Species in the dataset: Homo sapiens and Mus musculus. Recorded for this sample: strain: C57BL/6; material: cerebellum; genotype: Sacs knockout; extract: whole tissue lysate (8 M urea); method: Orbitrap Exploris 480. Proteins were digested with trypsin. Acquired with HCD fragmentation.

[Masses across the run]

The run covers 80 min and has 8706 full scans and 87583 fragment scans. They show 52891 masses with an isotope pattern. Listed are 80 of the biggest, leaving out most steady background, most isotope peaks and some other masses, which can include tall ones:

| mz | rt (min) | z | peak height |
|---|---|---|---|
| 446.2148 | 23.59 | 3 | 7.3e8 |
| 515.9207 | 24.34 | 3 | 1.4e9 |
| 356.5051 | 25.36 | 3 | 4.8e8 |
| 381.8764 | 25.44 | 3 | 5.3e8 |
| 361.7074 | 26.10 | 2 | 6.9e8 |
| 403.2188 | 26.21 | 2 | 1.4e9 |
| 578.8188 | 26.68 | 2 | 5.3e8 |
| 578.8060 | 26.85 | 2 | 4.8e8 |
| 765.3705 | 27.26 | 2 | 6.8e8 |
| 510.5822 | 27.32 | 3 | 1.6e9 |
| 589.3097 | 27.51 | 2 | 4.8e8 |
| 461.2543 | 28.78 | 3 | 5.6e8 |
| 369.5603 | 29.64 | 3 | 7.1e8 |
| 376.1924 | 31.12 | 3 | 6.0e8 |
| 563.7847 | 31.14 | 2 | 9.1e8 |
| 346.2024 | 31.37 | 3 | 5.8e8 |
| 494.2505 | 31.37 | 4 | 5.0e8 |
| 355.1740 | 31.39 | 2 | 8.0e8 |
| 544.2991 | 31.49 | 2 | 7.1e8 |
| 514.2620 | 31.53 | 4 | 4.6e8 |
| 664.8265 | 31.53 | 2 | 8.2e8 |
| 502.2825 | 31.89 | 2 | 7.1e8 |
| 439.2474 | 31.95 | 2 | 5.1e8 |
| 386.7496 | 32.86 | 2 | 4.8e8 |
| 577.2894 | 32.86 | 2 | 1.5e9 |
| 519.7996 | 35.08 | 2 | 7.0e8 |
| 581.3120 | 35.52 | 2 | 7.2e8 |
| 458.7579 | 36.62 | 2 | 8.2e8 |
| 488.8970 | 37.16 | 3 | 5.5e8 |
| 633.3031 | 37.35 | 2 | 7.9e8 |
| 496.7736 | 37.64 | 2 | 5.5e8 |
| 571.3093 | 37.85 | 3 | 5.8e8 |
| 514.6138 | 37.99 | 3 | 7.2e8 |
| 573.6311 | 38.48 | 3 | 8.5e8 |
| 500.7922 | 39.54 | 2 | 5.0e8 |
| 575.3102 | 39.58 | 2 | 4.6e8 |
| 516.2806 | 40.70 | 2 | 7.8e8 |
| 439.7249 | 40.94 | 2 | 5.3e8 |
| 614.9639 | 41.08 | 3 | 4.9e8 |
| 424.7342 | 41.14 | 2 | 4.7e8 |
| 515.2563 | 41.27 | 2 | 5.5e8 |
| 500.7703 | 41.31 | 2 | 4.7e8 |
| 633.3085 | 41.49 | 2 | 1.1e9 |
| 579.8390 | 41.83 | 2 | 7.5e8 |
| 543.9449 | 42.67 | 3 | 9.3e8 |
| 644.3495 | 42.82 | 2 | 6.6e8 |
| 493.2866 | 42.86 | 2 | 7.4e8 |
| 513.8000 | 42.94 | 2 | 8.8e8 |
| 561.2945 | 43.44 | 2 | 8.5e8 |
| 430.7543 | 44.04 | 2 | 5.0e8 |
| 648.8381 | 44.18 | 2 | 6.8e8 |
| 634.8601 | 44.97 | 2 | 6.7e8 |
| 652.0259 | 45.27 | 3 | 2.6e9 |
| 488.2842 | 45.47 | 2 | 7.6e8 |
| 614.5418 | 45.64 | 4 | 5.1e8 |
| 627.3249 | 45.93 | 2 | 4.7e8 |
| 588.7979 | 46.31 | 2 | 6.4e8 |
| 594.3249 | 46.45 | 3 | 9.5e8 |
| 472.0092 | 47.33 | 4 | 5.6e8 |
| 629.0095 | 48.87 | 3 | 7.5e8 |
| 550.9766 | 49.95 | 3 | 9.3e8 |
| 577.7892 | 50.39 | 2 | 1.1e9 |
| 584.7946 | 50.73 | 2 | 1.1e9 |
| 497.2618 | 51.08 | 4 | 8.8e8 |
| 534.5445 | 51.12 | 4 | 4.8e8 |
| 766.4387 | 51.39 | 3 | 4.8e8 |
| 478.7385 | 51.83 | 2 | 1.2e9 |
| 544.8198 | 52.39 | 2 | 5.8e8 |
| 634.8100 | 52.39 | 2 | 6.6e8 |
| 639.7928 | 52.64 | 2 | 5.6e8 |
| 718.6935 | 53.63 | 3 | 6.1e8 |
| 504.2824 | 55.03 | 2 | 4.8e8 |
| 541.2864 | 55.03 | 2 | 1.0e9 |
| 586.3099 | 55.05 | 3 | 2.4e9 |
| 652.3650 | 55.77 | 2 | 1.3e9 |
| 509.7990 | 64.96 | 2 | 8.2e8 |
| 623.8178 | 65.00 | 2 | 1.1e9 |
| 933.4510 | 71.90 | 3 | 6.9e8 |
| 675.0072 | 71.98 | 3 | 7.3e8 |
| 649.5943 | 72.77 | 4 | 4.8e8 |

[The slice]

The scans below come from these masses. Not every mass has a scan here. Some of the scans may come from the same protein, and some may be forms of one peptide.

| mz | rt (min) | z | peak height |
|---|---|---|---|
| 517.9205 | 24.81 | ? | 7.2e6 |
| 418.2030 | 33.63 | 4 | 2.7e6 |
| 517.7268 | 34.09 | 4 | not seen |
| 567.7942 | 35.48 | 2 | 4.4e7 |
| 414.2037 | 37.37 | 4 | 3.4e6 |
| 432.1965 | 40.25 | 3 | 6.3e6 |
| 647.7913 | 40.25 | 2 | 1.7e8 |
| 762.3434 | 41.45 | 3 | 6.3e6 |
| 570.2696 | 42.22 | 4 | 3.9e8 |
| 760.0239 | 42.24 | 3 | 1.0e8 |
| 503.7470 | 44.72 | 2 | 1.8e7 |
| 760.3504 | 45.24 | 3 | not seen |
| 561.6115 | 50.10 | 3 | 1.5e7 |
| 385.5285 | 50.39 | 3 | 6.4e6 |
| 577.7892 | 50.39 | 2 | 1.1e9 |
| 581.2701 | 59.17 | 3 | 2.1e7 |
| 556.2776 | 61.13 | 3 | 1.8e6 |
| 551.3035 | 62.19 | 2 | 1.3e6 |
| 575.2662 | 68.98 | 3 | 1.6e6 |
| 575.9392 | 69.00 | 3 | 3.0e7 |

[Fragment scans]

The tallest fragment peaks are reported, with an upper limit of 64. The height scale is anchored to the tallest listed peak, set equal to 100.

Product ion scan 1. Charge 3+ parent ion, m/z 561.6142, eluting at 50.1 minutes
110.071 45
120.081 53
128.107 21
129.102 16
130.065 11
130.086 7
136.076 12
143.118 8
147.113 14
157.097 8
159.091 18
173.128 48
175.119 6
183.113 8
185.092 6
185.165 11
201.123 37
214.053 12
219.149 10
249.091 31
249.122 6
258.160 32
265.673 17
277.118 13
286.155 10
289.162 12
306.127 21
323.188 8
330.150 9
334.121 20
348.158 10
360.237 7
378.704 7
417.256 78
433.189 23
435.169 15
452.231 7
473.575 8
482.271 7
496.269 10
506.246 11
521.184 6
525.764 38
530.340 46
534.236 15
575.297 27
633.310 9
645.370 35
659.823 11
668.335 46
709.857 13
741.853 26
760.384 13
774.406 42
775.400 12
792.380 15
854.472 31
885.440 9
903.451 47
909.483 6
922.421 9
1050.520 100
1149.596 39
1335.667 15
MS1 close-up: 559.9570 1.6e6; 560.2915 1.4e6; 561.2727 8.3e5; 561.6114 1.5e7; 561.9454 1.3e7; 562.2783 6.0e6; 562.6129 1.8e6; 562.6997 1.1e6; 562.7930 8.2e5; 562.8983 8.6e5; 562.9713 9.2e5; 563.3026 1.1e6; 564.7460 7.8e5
Best match: VTM(ox)WVFEEDIGGRK
Posterior probability: 90%
Other contenders: -
Ion assignments: 120.08 is immonium F; 129.10 is y1-H2O; 130.09 is y1-NH3; 147.11 is y1; 159.09 is immonium W; 173.13 is a2; 183.11 is b2-H2O; 201.12 is b2; 249.09 is int(TM(ox)); 249.12 is int(FE-CO); 258.16 is int(WV-CO); 265.67 is y5^2; 277.12 is int(FE); 286.16 is int(WV); 306.13 is int(M(ox)W-CO); 323.19 is y6^2; 330.15 is b3-H2O; 334.12 is int(M(ox)W); 348.16 is b3; 360.24 is y3; 378.70 is y7-H2O^2; 417.26 is y4; 433.19 is int(M(ox)WV); 435.17 is int(TM(ox)W); 452.23 is y8^2; 506.25 is a4; 521.18 is int(FEED); 525.76 is y9^2; 530.34 is y5; 534.24 is b4; 575.30 is y10^2; 633.31 is b5; 645.37 is y6; 659.82 is y11-NH3^2; 668.34 is y11^2; 709.86 is y12-CH4SO^2; 741.85 is y12^2; 760.38 is y13-CH4SO^2; 774.41 is y7; 792.38 is y13^2; 885.44 is y8-H2O; 903.45 is y8; 1050.52 is y9; 1149.60 is y10; 1335.67 is y11

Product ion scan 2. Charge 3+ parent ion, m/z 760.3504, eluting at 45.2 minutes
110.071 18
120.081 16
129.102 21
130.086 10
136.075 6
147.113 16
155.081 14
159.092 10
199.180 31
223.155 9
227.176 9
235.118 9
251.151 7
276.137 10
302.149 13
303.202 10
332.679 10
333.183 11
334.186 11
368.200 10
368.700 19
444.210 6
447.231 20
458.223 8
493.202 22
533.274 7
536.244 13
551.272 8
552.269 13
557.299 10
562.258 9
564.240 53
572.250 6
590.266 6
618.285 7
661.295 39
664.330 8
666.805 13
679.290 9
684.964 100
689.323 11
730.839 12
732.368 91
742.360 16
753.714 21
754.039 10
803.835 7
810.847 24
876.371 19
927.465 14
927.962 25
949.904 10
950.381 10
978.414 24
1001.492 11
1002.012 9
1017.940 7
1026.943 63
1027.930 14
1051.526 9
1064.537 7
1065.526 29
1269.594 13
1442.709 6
Best match: IIPGFMC(cam)QGGDFTRHN(deam)GTGGR
Posterior probability: 98%
Other contenders: -
Ion assignments: 110.07 is immonium H; 120.08 is immonium F; 199.18 is a2; 227.18 is b2; 302.15 is int(PGF); 447.23 is y5; 552.27 is y10^2; 562.26 is y6; 666.81 is y13^2; 684.96 is y19^3; 730.84 is y14^2; 810.85 is y15^2; 876.37 is y16^2; 949.90 is y17^2; 978.41 is y18^2; 1017.94 is y19-H2O^2; 1026.94 is y19^2

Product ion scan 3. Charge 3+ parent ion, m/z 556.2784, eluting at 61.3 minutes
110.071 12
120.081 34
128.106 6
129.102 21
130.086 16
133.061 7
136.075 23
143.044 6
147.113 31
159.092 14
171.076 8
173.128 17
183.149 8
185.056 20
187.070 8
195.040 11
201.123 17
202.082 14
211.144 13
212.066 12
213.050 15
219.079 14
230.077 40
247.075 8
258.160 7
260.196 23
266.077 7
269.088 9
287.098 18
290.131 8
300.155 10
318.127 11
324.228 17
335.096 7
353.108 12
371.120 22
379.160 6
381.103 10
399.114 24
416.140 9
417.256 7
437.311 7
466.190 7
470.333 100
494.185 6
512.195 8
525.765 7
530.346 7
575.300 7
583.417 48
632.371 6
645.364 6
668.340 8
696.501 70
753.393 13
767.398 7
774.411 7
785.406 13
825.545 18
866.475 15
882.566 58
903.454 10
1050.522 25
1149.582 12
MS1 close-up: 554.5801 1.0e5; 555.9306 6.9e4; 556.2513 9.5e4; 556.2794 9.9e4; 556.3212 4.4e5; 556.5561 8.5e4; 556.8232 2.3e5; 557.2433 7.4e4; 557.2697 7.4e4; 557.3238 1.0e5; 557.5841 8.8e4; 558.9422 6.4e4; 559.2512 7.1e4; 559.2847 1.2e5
Relative to scan 1, the neutral mass is about 16.01 Da lighter. The peaks in common include scan 1's y6, y7, y8, y9, y9^2, y10, y10^2 and y11^2.
Best match: VTMWVFEEDIGGRK
Posterior probability: 99%
Other contenders: -
Ion assignments: 120.08 is immonium F; 129.10 is y1-H2O; 130.09 is y1-NH3; 147.11 is y1; 159.09 is immonium W; 173.13 is a2; 201.12 is b2; 417.26 is y4; 525.77 is y9^2; 530.35 is y5; 575.30 is y10^2; 645.36 is y6; 668.34 is y11^2; 774.41 is y7; 903.45 is y8; 1050.52 is y9; 1149.58 is y10
Probable second peptide in the scan: DNGELLPILK/2 at m/z 556.32, with 230.08 is b2; 260.20 is y2; 287.10 is b3; 416.14 is b4; 470.33 is y4; 583.42 is y5; 696.50 is y6; 825.55 is y7; 882.57 is y8

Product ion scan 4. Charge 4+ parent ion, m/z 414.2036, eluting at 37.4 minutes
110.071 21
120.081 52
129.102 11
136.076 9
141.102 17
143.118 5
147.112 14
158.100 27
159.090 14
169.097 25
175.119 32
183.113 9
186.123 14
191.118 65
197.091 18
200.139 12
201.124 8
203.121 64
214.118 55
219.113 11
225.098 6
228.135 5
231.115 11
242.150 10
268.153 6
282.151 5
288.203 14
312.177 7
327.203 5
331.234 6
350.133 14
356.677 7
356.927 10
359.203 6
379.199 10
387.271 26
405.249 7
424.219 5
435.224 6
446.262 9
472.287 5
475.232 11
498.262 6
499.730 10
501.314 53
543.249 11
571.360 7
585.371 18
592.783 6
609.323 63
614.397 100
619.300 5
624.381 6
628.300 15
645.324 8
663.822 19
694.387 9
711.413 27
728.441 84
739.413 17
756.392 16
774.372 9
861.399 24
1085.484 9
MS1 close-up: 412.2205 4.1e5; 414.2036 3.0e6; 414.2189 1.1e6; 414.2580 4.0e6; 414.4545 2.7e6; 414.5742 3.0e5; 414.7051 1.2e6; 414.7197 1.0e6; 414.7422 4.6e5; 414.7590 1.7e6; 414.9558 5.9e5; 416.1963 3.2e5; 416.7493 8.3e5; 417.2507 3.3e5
Best match: MVPAAVSHSEFWHR
Posterior probability: 99%
Other contenders: -
Ion assignments: 110.07 is immonium H; 120.08 is immonium F; 159.09 is immonium W; 175.12 is y1; 203.12 is a2; 231.12 is b2; 242.15 is int(AAV); 312.18 is y2; 356.68 is y12^4; 356.93 is y12^4+i; 475.23 is y12^3; 498.26 is y3; 499.73 is y7^2; 543.25 is y8^2; 592.78 is y9^2; 619.30 is y10-H2O^2; 628.30 is y10^2; 645.32 is y4; 663.82 is y11^2; 774.37 is y5; 861.40 is y6; 1085.48 is y8

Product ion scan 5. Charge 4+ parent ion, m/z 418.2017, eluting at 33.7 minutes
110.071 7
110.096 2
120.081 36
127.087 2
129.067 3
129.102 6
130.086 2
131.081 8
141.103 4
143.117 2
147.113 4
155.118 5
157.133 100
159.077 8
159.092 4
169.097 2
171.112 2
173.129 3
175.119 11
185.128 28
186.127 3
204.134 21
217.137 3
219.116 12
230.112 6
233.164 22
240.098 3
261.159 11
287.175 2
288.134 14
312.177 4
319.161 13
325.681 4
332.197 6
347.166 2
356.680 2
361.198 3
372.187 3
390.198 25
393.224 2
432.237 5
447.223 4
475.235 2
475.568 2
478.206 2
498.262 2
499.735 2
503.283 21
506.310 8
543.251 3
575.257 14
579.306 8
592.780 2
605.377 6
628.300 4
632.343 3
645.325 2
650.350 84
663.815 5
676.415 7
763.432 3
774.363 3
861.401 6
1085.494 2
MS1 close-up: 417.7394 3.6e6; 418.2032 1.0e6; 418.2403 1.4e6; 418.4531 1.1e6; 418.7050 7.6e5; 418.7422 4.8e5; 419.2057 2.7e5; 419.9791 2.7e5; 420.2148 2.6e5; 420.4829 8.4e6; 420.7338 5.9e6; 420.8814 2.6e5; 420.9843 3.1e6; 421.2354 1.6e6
Against scan 4, the neutral mass is about 15.99 Da heavier. Shared peaks include that scan's y6, y7^2, y8, y8^2, y9^2, y10^2, y11^2 and y12^3.
Best match: M(ox)VPAAVSHSEFWHR
Posterior probability: 99%
Other contenders: -
Ion assignments: 110.07 is immonium H; 120.08 is immonium F; 159.09 is immonium W; 175.12 is y1; 219.12 is a2; 312.18 is y2; 475.24 is y12^3; 475.57 is y12^3+i; 498.26 is y3; 499.74 is y7^2; 543.25 is y8^2; 592.78 is y9^2; 628.30 is y10^2; 645.33 is y4; 663.82 is y11^2; 774.36 is y5; 861.40 is y6; 1085.49 is y8
Probable second peptide in the scan: AIFLADGK/2 at m/z 417.74, with 147.11 is y1; 185.13 is b2; 204.13 is y2; 319.16 is y3; 332.20 is b3; 390.20 is y4; 503.28 is y5; 650.35 is y6; 763.43 is y7

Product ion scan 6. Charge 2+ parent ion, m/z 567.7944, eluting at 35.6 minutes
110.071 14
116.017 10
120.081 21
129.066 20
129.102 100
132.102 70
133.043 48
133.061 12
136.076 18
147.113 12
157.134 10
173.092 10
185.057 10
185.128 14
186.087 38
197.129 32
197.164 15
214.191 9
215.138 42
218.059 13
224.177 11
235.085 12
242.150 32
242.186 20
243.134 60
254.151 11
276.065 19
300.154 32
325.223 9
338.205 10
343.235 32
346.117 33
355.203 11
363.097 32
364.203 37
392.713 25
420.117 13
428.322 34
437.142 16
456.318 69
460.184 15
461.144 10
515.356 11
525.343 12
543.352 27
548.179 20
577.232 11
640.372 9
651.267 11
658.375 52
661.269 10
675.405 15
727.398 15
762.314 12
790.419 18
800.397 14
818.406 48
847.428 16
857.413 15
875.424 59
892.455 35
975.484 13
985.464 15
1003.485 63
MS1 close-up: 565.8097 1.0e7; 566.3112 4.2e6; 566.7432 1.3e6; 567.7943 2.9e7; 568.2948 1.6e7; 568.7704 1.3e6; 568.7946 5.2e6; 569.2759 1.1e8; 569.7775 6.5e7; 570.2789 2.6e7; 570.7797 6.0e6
Best match: KITISDC(cam)GQL
Posterior probability: 99%
Other contenders: -
Ion assignments: 132.10 is y1; 133.04 is immonium C(cam); 186.09 is int(GQ); 197.13 is int(IT-H2O); 214.19 is a2; 215.14 is int(IT); 218.06 is int(C(cam)G); 224.18 is b2-H2O; 242.15 is y2-H2O; 242.19 is b2; 243.13 is y2-NH3; 276.07 is int(DC(cam)); 300.15 is y3-NH3; 325.22 is b3-H2O; 343.24 is b3; 346.12 is int(C(cam)GQ); 363.10 is int(SDC(cam)); 420.12 is int(SDC(cam)G); 428.32 is a4; 456.32 is b4; 460.18 is y4-NH3; 461.14 is int(DC(cam)GQ); 515.36 is a5; 525.34 is b5-H2O; 543.35 is b5; 658.38 is b6; 800.40 is b7-H2O; 818.41 is b7; 847.43 is a8; 857.41 is b8-H2O; 875.42 is b8; 975.48 is a9; 1003.49 is b9

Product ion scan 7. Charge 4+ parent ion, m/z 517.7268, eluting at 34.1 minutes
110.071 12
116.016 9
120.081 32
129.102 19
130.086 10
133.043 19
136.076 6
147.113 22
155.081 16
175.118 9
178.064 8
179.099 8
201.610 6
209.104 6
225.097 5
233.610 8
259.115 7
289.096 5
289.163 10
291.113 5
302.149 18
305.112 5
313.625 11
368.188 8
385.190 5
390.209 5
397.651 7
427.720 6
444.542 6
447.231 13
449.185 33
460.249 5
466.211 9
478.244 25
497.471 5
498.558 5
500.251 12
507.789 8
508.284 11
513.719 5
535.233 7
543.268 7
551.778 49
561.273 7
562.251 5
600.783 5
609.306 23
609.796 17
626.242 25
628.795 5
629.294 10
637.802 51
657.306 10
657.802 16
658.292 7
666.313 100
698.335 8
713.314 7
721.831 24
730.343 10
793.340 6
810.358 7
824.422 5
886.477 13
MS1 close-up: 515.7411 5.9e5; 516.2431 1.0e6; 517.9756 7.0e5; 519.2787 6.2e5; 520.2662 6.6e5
Best match: PGFM(ox)C(cam)QGGDFTRHNGTGGR
Posterior probability: 98%
Other contenders: -
Ion assignments: 110.07 is immonium H; 120.08 is immonium F; 133.04 is immonium C(cam); 155.08 is b2; 175.12 is y1; 289.10 is int(C(cam)Q); 289.16 is y3; 302.15 is b3; 368.19 is y10^3; 390.21 is y4; 427.72 is y8^2; 444.54 is y13^3; 447.23 is y5; 449.19 is b4; 478.24 is y9^2; 543.27 is y6-H2O; 551.78 is y10^2; 561.27 is y6; 600.78 is y11-NH3^2; 628.80 is y12-H2O^2; 629.29 is y12-NH3^2; 637.80 is y12^2; 657.31 is y13-H2O^2; 657.80 is y13-NH3^2; 666.31 is y13^2; 698.34 is y7; 721.83 is y14-NH3^2; 730.34 is y14^2; 810.36 is y15^2

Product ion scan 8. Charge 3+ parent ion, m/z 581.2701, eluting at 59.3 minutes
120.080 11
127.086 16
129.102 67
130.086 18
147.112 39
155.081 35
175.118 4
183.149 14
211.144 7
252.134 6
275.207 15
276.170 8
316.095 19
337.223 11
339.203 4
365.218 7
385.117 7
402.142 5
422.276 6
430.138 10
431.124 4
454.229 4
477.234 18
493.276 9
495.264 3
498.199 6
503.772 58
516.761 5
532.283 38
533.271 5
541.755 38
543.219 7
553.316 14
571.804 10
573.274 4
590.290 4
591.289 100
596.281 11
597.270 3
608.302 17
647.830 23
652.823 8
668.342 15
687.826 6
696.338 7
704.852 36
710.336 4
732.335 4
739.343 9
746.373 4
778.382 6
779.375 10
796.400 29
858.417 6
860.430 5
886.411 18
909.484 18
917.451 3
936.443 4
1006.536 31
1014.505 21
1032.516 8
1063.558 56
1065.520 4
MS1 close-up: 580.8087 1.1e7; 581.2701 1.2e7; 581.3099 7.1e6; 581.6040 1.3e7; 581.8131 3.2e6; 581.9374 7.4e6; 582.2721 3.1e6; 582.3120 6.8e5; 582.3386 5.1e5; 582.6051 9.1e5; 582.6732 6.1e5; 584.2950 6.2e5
Best match: EGM(ox)NIVEAMERFGSR
Posterior probability: 99%
Other contenders: -
Ion assignments: 120.08 is immonium F; 175.12 is y1; 316.10 is b3-H2O; 430.14 is b4-H2O; 431.12 is b4-NH3; 477.23 is y8^2; 541.76 is y9^2; 543.22 is b5-H2O; 591.29 is y10^2; 647.83 is y11^2; 696.34 is y12-NH3^2; 704.85 is y12^2

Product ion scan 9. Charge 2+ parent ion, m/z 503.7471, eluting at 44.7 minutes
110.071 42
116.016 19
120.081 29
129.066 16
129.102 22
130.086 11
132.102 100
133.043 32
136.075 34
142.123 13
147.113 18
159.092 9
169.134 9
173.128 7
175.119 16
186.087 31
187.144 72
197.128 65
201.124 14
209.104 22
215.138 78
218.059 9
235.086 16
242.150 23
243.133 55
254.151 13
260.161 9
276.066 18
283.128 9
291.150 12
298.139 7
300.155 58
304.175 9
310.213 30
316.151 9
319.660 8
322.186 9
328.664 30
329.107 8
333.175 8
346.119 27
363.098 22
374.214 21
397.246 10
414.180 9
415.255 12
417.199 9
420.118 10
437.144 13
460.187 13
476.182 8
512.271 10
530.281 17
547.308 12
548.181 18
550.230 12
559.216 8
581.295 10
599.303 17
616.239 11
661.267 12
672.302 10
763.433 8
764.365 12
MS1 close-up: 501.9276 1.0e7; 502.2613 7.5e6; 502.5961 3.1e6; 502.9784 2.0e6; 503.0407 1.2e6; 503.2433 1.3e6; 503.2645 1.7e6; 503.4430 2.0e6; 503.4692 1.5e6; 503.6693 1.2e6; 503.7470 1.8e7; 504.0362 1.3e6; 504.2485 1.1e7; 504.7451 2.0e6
Compared with scan 6, this peptide measures about 128.09 Da lighter. Shared peaks include that scan's y1. Shifted by that mass: that scan's b3 to 215.14 (b2 here), b5 to 415.26 (b4 here), b6 to 530.28 (b5 here).
Best match: ITISDC(cam)GQL
Posterior probability: 99%
Other contenders: -
Ion assignments: 132.10 is y1; 133.04 is immonium C(cam); 173.13 is int(IS-CO); 186.09 is int(GQ); 187.14 is a2; 197.13 is b2-H2O; 201.12 is int(IS); 215.14 is b2; 218.06 is int(C(cam)G); 242.15 is y2-H2O; 243.13 is y2-NH3; 260.16 is y2; 276.07 is int(DC(cam)); 298.14 is int(ISD-H2O); 300.16 is y3-NH3; 310.21 is b3-H2O; 316.15 is int(ISD); 346.12 is int(C(cam)GQ); 363.10 is int(SDC(cam)); 397.25 is b4-H2O; 415.26 is b4; 417.20 is int(TISD); 420.12 is int(SDC(cam)G); 460.19 is y4-NH3; 476.18 is int(ISDC(cam)); 512.27 is b5-H2O; 530.28 is b5; 672.30 is b6-H2O

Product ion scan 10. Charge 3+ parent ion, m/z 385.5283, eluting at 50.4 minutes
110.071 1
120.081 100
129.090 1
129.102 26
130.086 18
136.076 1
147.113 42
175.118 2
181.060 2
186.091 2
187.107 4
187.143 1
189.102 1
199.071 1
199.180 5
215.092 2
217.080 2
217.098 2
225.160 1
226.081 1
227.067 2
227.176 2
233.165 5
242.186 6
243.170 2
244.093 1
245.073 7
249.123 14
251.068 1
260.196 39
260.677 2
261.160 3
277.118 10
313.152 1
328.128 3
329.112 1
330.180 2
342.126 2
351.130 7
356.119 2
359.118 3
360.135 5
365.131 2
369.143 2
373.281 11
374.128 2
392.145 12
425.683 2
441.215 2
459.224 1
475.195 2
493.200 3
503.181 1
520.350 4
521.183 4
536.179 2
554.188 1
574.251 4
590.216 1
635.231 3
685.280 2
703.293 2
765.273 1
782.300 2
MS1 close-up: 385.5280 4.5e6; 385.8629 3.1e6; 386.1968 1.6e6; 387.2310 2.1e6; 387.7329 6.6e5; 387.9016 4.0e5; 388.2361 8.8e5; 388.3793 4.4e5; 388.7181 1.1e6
Best match: FEDENFILK
Posterior probability: 99%
Other contenders: -
Ion assignments: 120.08 is immonium F; 129.10 is y1-H2O; 130.09 is y1-NH3; 147.11 is y1; 187.14 is y3^2; 199.18 is int(IL-CO); 226.08 is int(EN-H2O); 227.18 is int(IL); 233.17 is int(FI-CO); 242.19 is y2-H2O; 243.17 is y2-NH3; 244.09 is int(EN); 249.12 is a2; 260.20 is y2; 260.68 is y4^2; 261.16 is int(FI); 277.12 is b2; 359.12 is int(DEN); 373.28 is y3; 392.15 is b3; 503.18 is b4-H2O; 520.35 is y4; 521.18 is b4; 635.23 is b5; 765.27 is b6-NH3; 782.30 is b6

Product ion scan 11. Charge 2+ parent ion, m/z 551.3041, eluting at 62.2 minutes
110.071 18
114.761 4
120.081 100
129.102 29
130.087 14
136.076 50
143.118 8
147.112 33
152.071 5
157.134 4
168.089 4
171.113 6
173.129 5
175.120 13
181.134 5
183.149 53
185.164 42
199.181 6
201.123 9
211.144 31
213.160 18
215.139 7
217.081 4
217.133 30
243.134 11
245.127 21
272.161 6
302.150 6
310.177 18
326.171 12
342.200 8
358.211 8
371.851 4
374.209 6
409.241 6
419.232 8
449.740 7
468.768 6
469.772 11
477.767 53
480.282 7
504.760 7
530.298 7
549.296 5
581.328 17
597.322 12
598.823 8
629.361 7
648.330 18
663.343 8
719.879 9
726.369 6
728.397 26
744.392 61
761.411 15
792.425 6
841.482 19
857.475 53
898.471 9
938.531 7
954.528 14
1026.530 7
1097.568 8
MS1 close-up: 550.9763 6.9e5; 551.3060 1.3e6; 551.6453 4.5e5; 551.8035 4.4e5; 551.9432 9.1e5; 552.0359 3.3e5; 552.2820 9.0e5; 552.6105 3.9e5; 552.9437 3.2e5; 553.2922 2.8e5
Best match: not identified

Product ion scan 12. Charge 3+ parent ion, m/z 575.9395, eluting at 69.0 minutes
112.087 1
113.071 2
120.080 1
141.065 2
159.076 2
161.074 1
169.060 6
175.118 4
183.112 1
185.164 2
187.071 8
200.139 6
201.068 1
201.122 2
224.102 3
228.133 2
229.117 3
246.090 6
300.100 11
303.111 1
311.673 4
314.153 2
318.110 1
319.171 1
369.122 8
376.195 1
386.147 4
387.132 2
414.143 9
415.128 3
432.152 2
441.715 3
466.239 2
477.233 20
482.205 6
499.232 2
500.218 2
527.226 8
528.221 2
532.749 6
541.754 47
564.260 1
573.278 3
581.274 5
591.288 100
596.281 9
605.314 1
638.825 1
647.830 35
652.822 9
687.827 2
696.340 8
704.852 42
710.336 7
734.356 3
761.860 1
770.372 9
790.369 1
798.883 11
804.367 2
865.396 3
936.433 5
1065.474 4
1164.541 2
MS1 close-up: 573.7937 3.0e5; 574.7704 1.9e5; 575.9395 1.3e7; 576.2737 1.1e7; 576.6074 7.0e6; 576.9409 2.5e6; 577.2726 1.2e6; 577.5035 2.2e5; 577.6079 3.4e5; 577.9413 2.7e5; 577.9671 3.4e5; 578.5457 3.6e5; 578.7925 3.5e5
Compared with scan 8, this peptide measures about 15.99 Da lighter. The peaks in common include scan 8's y1, y8^2, y9^2, y10^2, y11^2 and y12^2.
Best match: EGMNIVEAMERFGSR
Posterior probability: 99%
Other contenders: -
Ion assignments: 112.09 is immonium R-NH3; 120.08 is immonium F; 159.08 is a2; 169.06 is b2-H2O; 175.12 is y1; 187.07 is b2; 200.14 is int(NI-CO); 201.12 is int(VE-CO); 228.13 is int(NI); 229.12 is int(VE); 246.09 is int(MN); 300.10 is b3-H2O; 303.11 is int(GMN); 311.67 is y5^2; 318.11 is b3; 319.17 is y3; 376.20 is y6^2; 414.14 is b4-H2O; 415.13 is b4-NH3; 432.15 is b4; 441.72 is y7^2; 466.24 is y4; 477.23 is y8^2; 527.23 is b5-H2O; 532.75 is y9-H2O^2; 541.75 is y9^2; 564.26 is int(MERF); 591.29 is y10^2; 605.31 is y5-NH3; 638.83 is y11-H2O^2; 647.83 is y11^2; 696.34 is y12-NH3^2; 704.85 is y12^2; 734.36 is y6-NH3; 761.86 is y13-NH3^2; 770.37 is y13^2; 790.37 is y14-NH3^2; 798.88 is y14^2; 865.40 is y7-NH3; 936.43 is y8-NH3; 1065.47 is y9-NH3; 1164.54 is y10-NH3

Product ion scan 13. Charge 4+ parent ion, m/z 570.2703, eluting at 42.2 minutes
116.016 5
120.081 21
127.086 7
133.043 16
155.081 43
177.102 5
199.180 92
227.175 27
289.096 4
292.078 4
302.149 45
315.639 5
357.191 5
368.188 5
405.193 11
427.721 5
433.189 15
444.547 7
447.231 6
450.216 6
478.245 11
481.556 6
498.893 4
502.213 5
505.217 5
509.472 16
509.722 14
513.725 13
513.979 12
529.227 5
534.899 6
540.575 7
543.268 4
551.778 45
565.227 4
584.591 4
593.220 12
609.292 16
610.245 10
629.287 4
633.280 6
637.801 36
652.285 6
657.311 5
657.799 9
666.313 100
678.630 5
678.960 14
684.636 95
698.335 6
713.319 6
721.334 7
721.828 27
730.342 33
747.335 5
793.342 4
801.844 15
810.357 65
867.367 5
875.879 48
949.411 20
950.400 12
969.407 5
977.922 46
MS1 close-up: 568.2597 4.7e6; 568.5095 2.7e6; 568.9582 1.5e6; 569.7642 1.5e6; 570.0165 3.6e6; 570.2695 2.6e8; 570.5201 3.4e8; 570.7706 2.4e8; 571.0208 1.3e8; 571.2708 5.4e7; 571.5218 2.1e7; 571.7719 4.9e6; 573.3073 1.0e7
Against scan 2, this peptide measures about 0.98 Da lighter. Recurring here: scan 2's b2 and y5. Moved by the same mass, divided by the ion's charge: that scan's y10^2 to 551.78, y13^2 to 666.31, y14^2 to 730.34, y15^2 to 810.36, y16^2 to 875.88.
Best match: IIPGFMC(cam)QGGDFTRHNGTGGR
Posterior probability: 99%
Other contenders: -
Ion assignments: 120.08 is immonium F; 127.09 is int(PG-CO); 133.04 is immonium C(cam); 155.08 is int(PG); 199.18 is a2; 227.18 is b2; 289.10 is int(C(cam)Q); 292.08 is int(MC(cam)); 302.15 is int(PGF); 368.19 is y10^3; 427.72 is y8^2; 433.19 is int(PGFM); 444.55 is y13^3; 447.23 is y5; 478.25 is y9^2; 513.73 is y19^4; 513.98 is y19^4+i; 540.58 is y15^3; 543.27 is y6-H2O; 551.78 is y10^2; 593.22 is int(PGFMC(cam)); 609.29 is y11^2; 629.29 is y12-NH3^2; 633.28 is y17^3; 637.80 is y12^2; 652.29 is y18^3; 657.31 is y13-H2O^2; 657.80 is y13-NH3^2; 666.31 is y13^2; 684.64 is y19^3; 698.34 is y7; 721.33 is y14-H2O^2; 721.83 is y14-NH3^2; 730.34 is y14^2; 801.84 is y15-NH3^2; 810.36 is y15^2; 867.37 is y16-NH3^2; 875.88 is y16^2; 949.41 is y17^2; 969.41 is y18-NH3^2; 977.92 is y18^2

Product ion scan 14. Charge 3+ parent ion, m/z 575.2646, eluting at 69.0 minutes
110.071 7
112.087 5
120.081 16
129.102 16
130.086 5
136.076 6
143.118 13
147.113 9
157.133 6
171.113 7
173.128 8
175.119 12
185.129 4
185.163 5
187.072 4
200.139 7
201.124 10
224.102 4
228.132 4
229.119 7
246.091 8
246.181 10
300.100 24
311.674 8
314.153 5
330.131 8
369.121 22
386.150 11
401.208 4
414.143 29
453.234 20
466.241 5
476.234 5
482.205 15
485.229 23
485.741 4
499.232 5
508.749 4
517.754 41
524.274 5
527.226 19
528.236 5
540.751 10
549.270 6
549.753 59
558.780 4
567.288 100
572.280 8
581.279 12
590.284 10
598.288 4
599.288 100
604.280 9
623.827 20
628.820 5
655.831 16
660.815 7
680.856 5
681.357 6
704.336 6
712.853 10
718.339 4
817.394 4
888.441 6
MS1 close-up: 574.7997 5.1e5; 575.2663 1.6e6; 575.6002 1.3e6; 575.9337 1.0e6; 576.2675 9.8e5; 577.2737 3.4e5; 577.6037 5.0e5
Compared with scan 12, the neutral mass is about 2.02 Da lighter. Shared peaks include that scan's y1, y4 and y5^2.
Best match: (pyro)-EGMNIVEAM(ox)ERFGSR
Posterior probability: 75%
Other contenders: -
Ion assignments: 112.09 is immonium R-NH3; 120.08 is immonium F; 175.12 is y1; 200.14 is int(NI-CO); 201.12 is int(VE-CO); 228.13 is int(NI); 229.12 is int(VE); 246.09 is int(MN); 300.10 is b3; 311.67 is y5^2; 386.15 is a4; 414.14 is b4; 453.23 is y8-CH4SO^2; 466.24 is y4; 485.23 is y8^2; 499.23 is a5; 517.75 is y9-CH4SO^2; 527.23 is b5; 540.75 is y9-H2O^2; 549.75 is y9^2; 567.29 is y10-CH4SO^2; 590.28 is y10-H2O^2; 599.29 is y10^2; 623.83 is y11-CH4SO^2; 655.83 is y11^2; 680.86 is y12-CH4SO^2; 681.36 is y12-CH4SO^2+i; 704.34 is y12-NH3^2; 712.85 is y12^2

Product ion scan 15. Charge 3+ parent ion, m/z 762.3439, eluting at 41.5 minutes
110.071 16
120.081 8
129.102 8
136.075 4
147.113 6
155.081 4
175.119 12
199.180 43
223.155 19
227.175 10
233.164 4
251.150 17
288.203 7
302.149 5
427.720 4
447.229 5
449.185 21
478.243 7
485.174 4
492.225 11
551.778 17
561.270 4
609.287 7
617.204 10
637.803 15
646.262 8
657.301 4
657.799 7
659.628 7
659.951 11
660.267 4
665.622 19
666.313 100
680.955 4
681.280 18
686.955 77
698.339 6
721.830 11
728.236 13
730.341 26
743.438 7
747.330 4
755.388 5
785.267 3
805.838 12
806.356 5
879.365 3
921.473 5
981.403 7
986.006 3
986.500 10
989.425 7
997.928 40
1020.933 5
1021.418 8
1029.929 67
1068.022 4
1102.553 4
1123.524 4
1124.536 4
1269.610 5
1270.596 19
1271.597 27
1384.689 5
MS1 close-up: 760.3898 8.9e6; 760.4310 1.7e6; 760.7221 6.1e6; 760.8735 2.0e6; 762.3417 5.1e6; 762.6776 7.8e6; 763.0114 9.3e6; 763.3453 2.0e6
Against scan 13, the neutral mass is about 6.96 Da heavier. Recurring here: scan 13's y7, y8^2, y9^2, y10^2, y11^2, y12^2, y13^2 and y14^2. Shifted by that mass, divided by the ion's charge: scan 13's y16^2 to 879.37, y18^2 to 981.40, y19^3 to 686.96.
Best match: IIPGFM(ox)C(triox)QGGDFTRHNGTGGR
Posterior probability: 90%
Other contenders: -
Ion assignments: 110.07 is immonium H; 120.08 is immonium F; 155.08 is int(PG); 175.12 is y1; 199.18 is a2; 227.18 is b2; 302.15 is int(PGF); 427.72 is y8^2; 447.23 is y5; 449.19 is int(PGFM(ox)); 478.24 is y9^2; 551.78 is y10^2; 561.27 is y6; 609.29 is y11^2; 637.80 is y12^2; 657.30 is y13-H2O^2; 657.80 is y13-NH3^2; 666.31 is y13^2; 686.96 is y19^3; 698.34 is y7; 721.83 is y14-NH3^2; 728.24 is int(PGFM(ox)C(triox)Q); 730.34 is y14^2; 805.84 is y15^2; 879.37 is y16^2; 981.40 is y18^2; 997.93 is y19-CH4SO^2; 1021.42 is y19-NH3^2; 1029.93 is y19^2; 1102.55 is y10

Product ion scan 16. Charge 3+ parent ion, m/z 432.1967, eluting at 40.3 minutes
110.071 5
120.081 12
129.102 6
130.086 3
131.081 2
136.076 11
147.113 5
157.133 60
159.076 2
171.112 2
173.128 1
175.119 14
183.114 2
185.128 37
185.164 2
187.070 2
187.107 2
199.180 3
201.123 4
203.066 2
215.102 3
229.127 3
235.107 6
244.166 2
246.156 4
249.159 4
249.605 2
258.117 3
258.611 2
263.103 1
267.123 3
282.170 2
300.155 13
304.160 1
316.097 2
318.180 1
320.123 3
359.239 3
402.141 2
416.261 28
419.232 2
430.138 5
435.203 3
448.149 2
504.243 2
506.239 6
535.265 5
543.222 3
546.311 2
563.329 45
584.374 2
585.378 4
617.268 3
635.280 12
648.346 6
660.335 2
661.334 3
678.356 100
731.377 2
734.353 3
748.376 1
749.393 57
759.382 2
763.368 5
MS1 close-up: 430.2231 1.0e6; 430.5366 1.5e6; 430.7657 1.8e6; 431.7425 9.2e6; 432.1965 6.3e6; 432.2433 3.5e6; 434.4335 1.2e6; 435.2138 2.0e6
Best match: EGM(ox)NIVEAMER
Posterior probability: 90%
Other contenders: -
Ion assignments: 159.08 is a2; 175.12 is y1; 187.07 is b2; 304.16 is y2; 316.10 is b3-H2O; 430.14 is b4-H2O; 435.20 is y3; 448.15 is b4; 506.24 is y4; 543.22 is b5-H2O; 617.27 is y5-H2O; 635.28 is y5; 734.35 is y6

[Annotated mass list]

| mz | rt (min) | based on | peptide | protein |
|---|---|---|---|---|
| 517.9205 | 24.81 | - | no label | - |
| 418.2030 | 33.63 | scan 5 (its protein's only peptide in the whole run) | M(ox)VPAAVSHSEFWHR | Bsdc1 (rests on one peptide) |
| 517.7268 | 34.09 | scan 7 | PGFM(ox)C(cam)QGGDFTRHNGTGGR | Ppia |
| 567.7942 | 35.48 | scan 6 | KITISDC(cam)GQL | Ppia |
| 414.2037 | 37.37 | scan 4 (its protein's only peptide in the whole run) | MVPAAVSHSEFWHR | Bsdc1 (rests on one peptide) |
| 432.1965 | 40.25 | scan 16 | EGM(ox)NIVEAMER | Ppia |
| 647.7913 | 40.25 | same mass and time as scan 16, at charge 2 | EGM(ox)NIVEAMER | Ppia |
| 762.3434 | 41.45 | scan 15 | IIPGFM(ox)C(triox)QGGDFTRHNGTGGR | Ppia |
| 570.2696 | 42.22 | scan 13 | IIPGFMC(cam)QGGDFTRHNGTGGR | Ppia |
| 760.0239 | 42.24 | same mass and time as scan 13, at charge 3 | IIPGFMC(cam)QGGDFTRHNGTGGR | Ppia |
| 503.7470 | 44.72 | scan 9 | ITISDC(cam)GQL | Ppia |
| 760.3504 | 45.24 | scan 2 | IIPGFMC(cam)QGGDFTRHN(deam)GTGGR | Ppia |
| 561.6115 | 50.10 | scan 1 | VTM(ox)WVFEEDIGGRK | Gpd1 |
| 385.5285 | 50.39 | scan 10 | FEDENFILK | Ppia |
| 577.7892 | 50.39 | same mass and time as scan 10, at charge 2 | FEDENFILK | Ppia |
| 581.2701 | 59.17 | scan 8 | EGM(ox)NIVEAMERFGSR | Ppia |
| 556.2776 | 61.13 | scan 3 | VTMWVFEEDIGGRK | Gpd1 |
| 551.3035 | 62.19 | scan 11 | no label | - |
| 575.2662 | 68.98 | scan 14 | (pyro)-EGMNIVEAM(ox)ERFGSR (uncertain) | Ppia, if the peptide is right |
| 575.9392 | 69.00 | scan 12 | EGMNIVEAMERFGSR | Ppia |

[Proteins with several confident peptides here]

- Scans 2, 6, 7, 8, 9, 10, 12, 13, 15 and 16: 7 peptides of Peptidyl-prolyl cis-trans isomerase A (Ppia, P17742). These scans cover residues 56-76, 83-91, 134-148 and 155-164 of its 164 residues. Scan 14 may belong here too.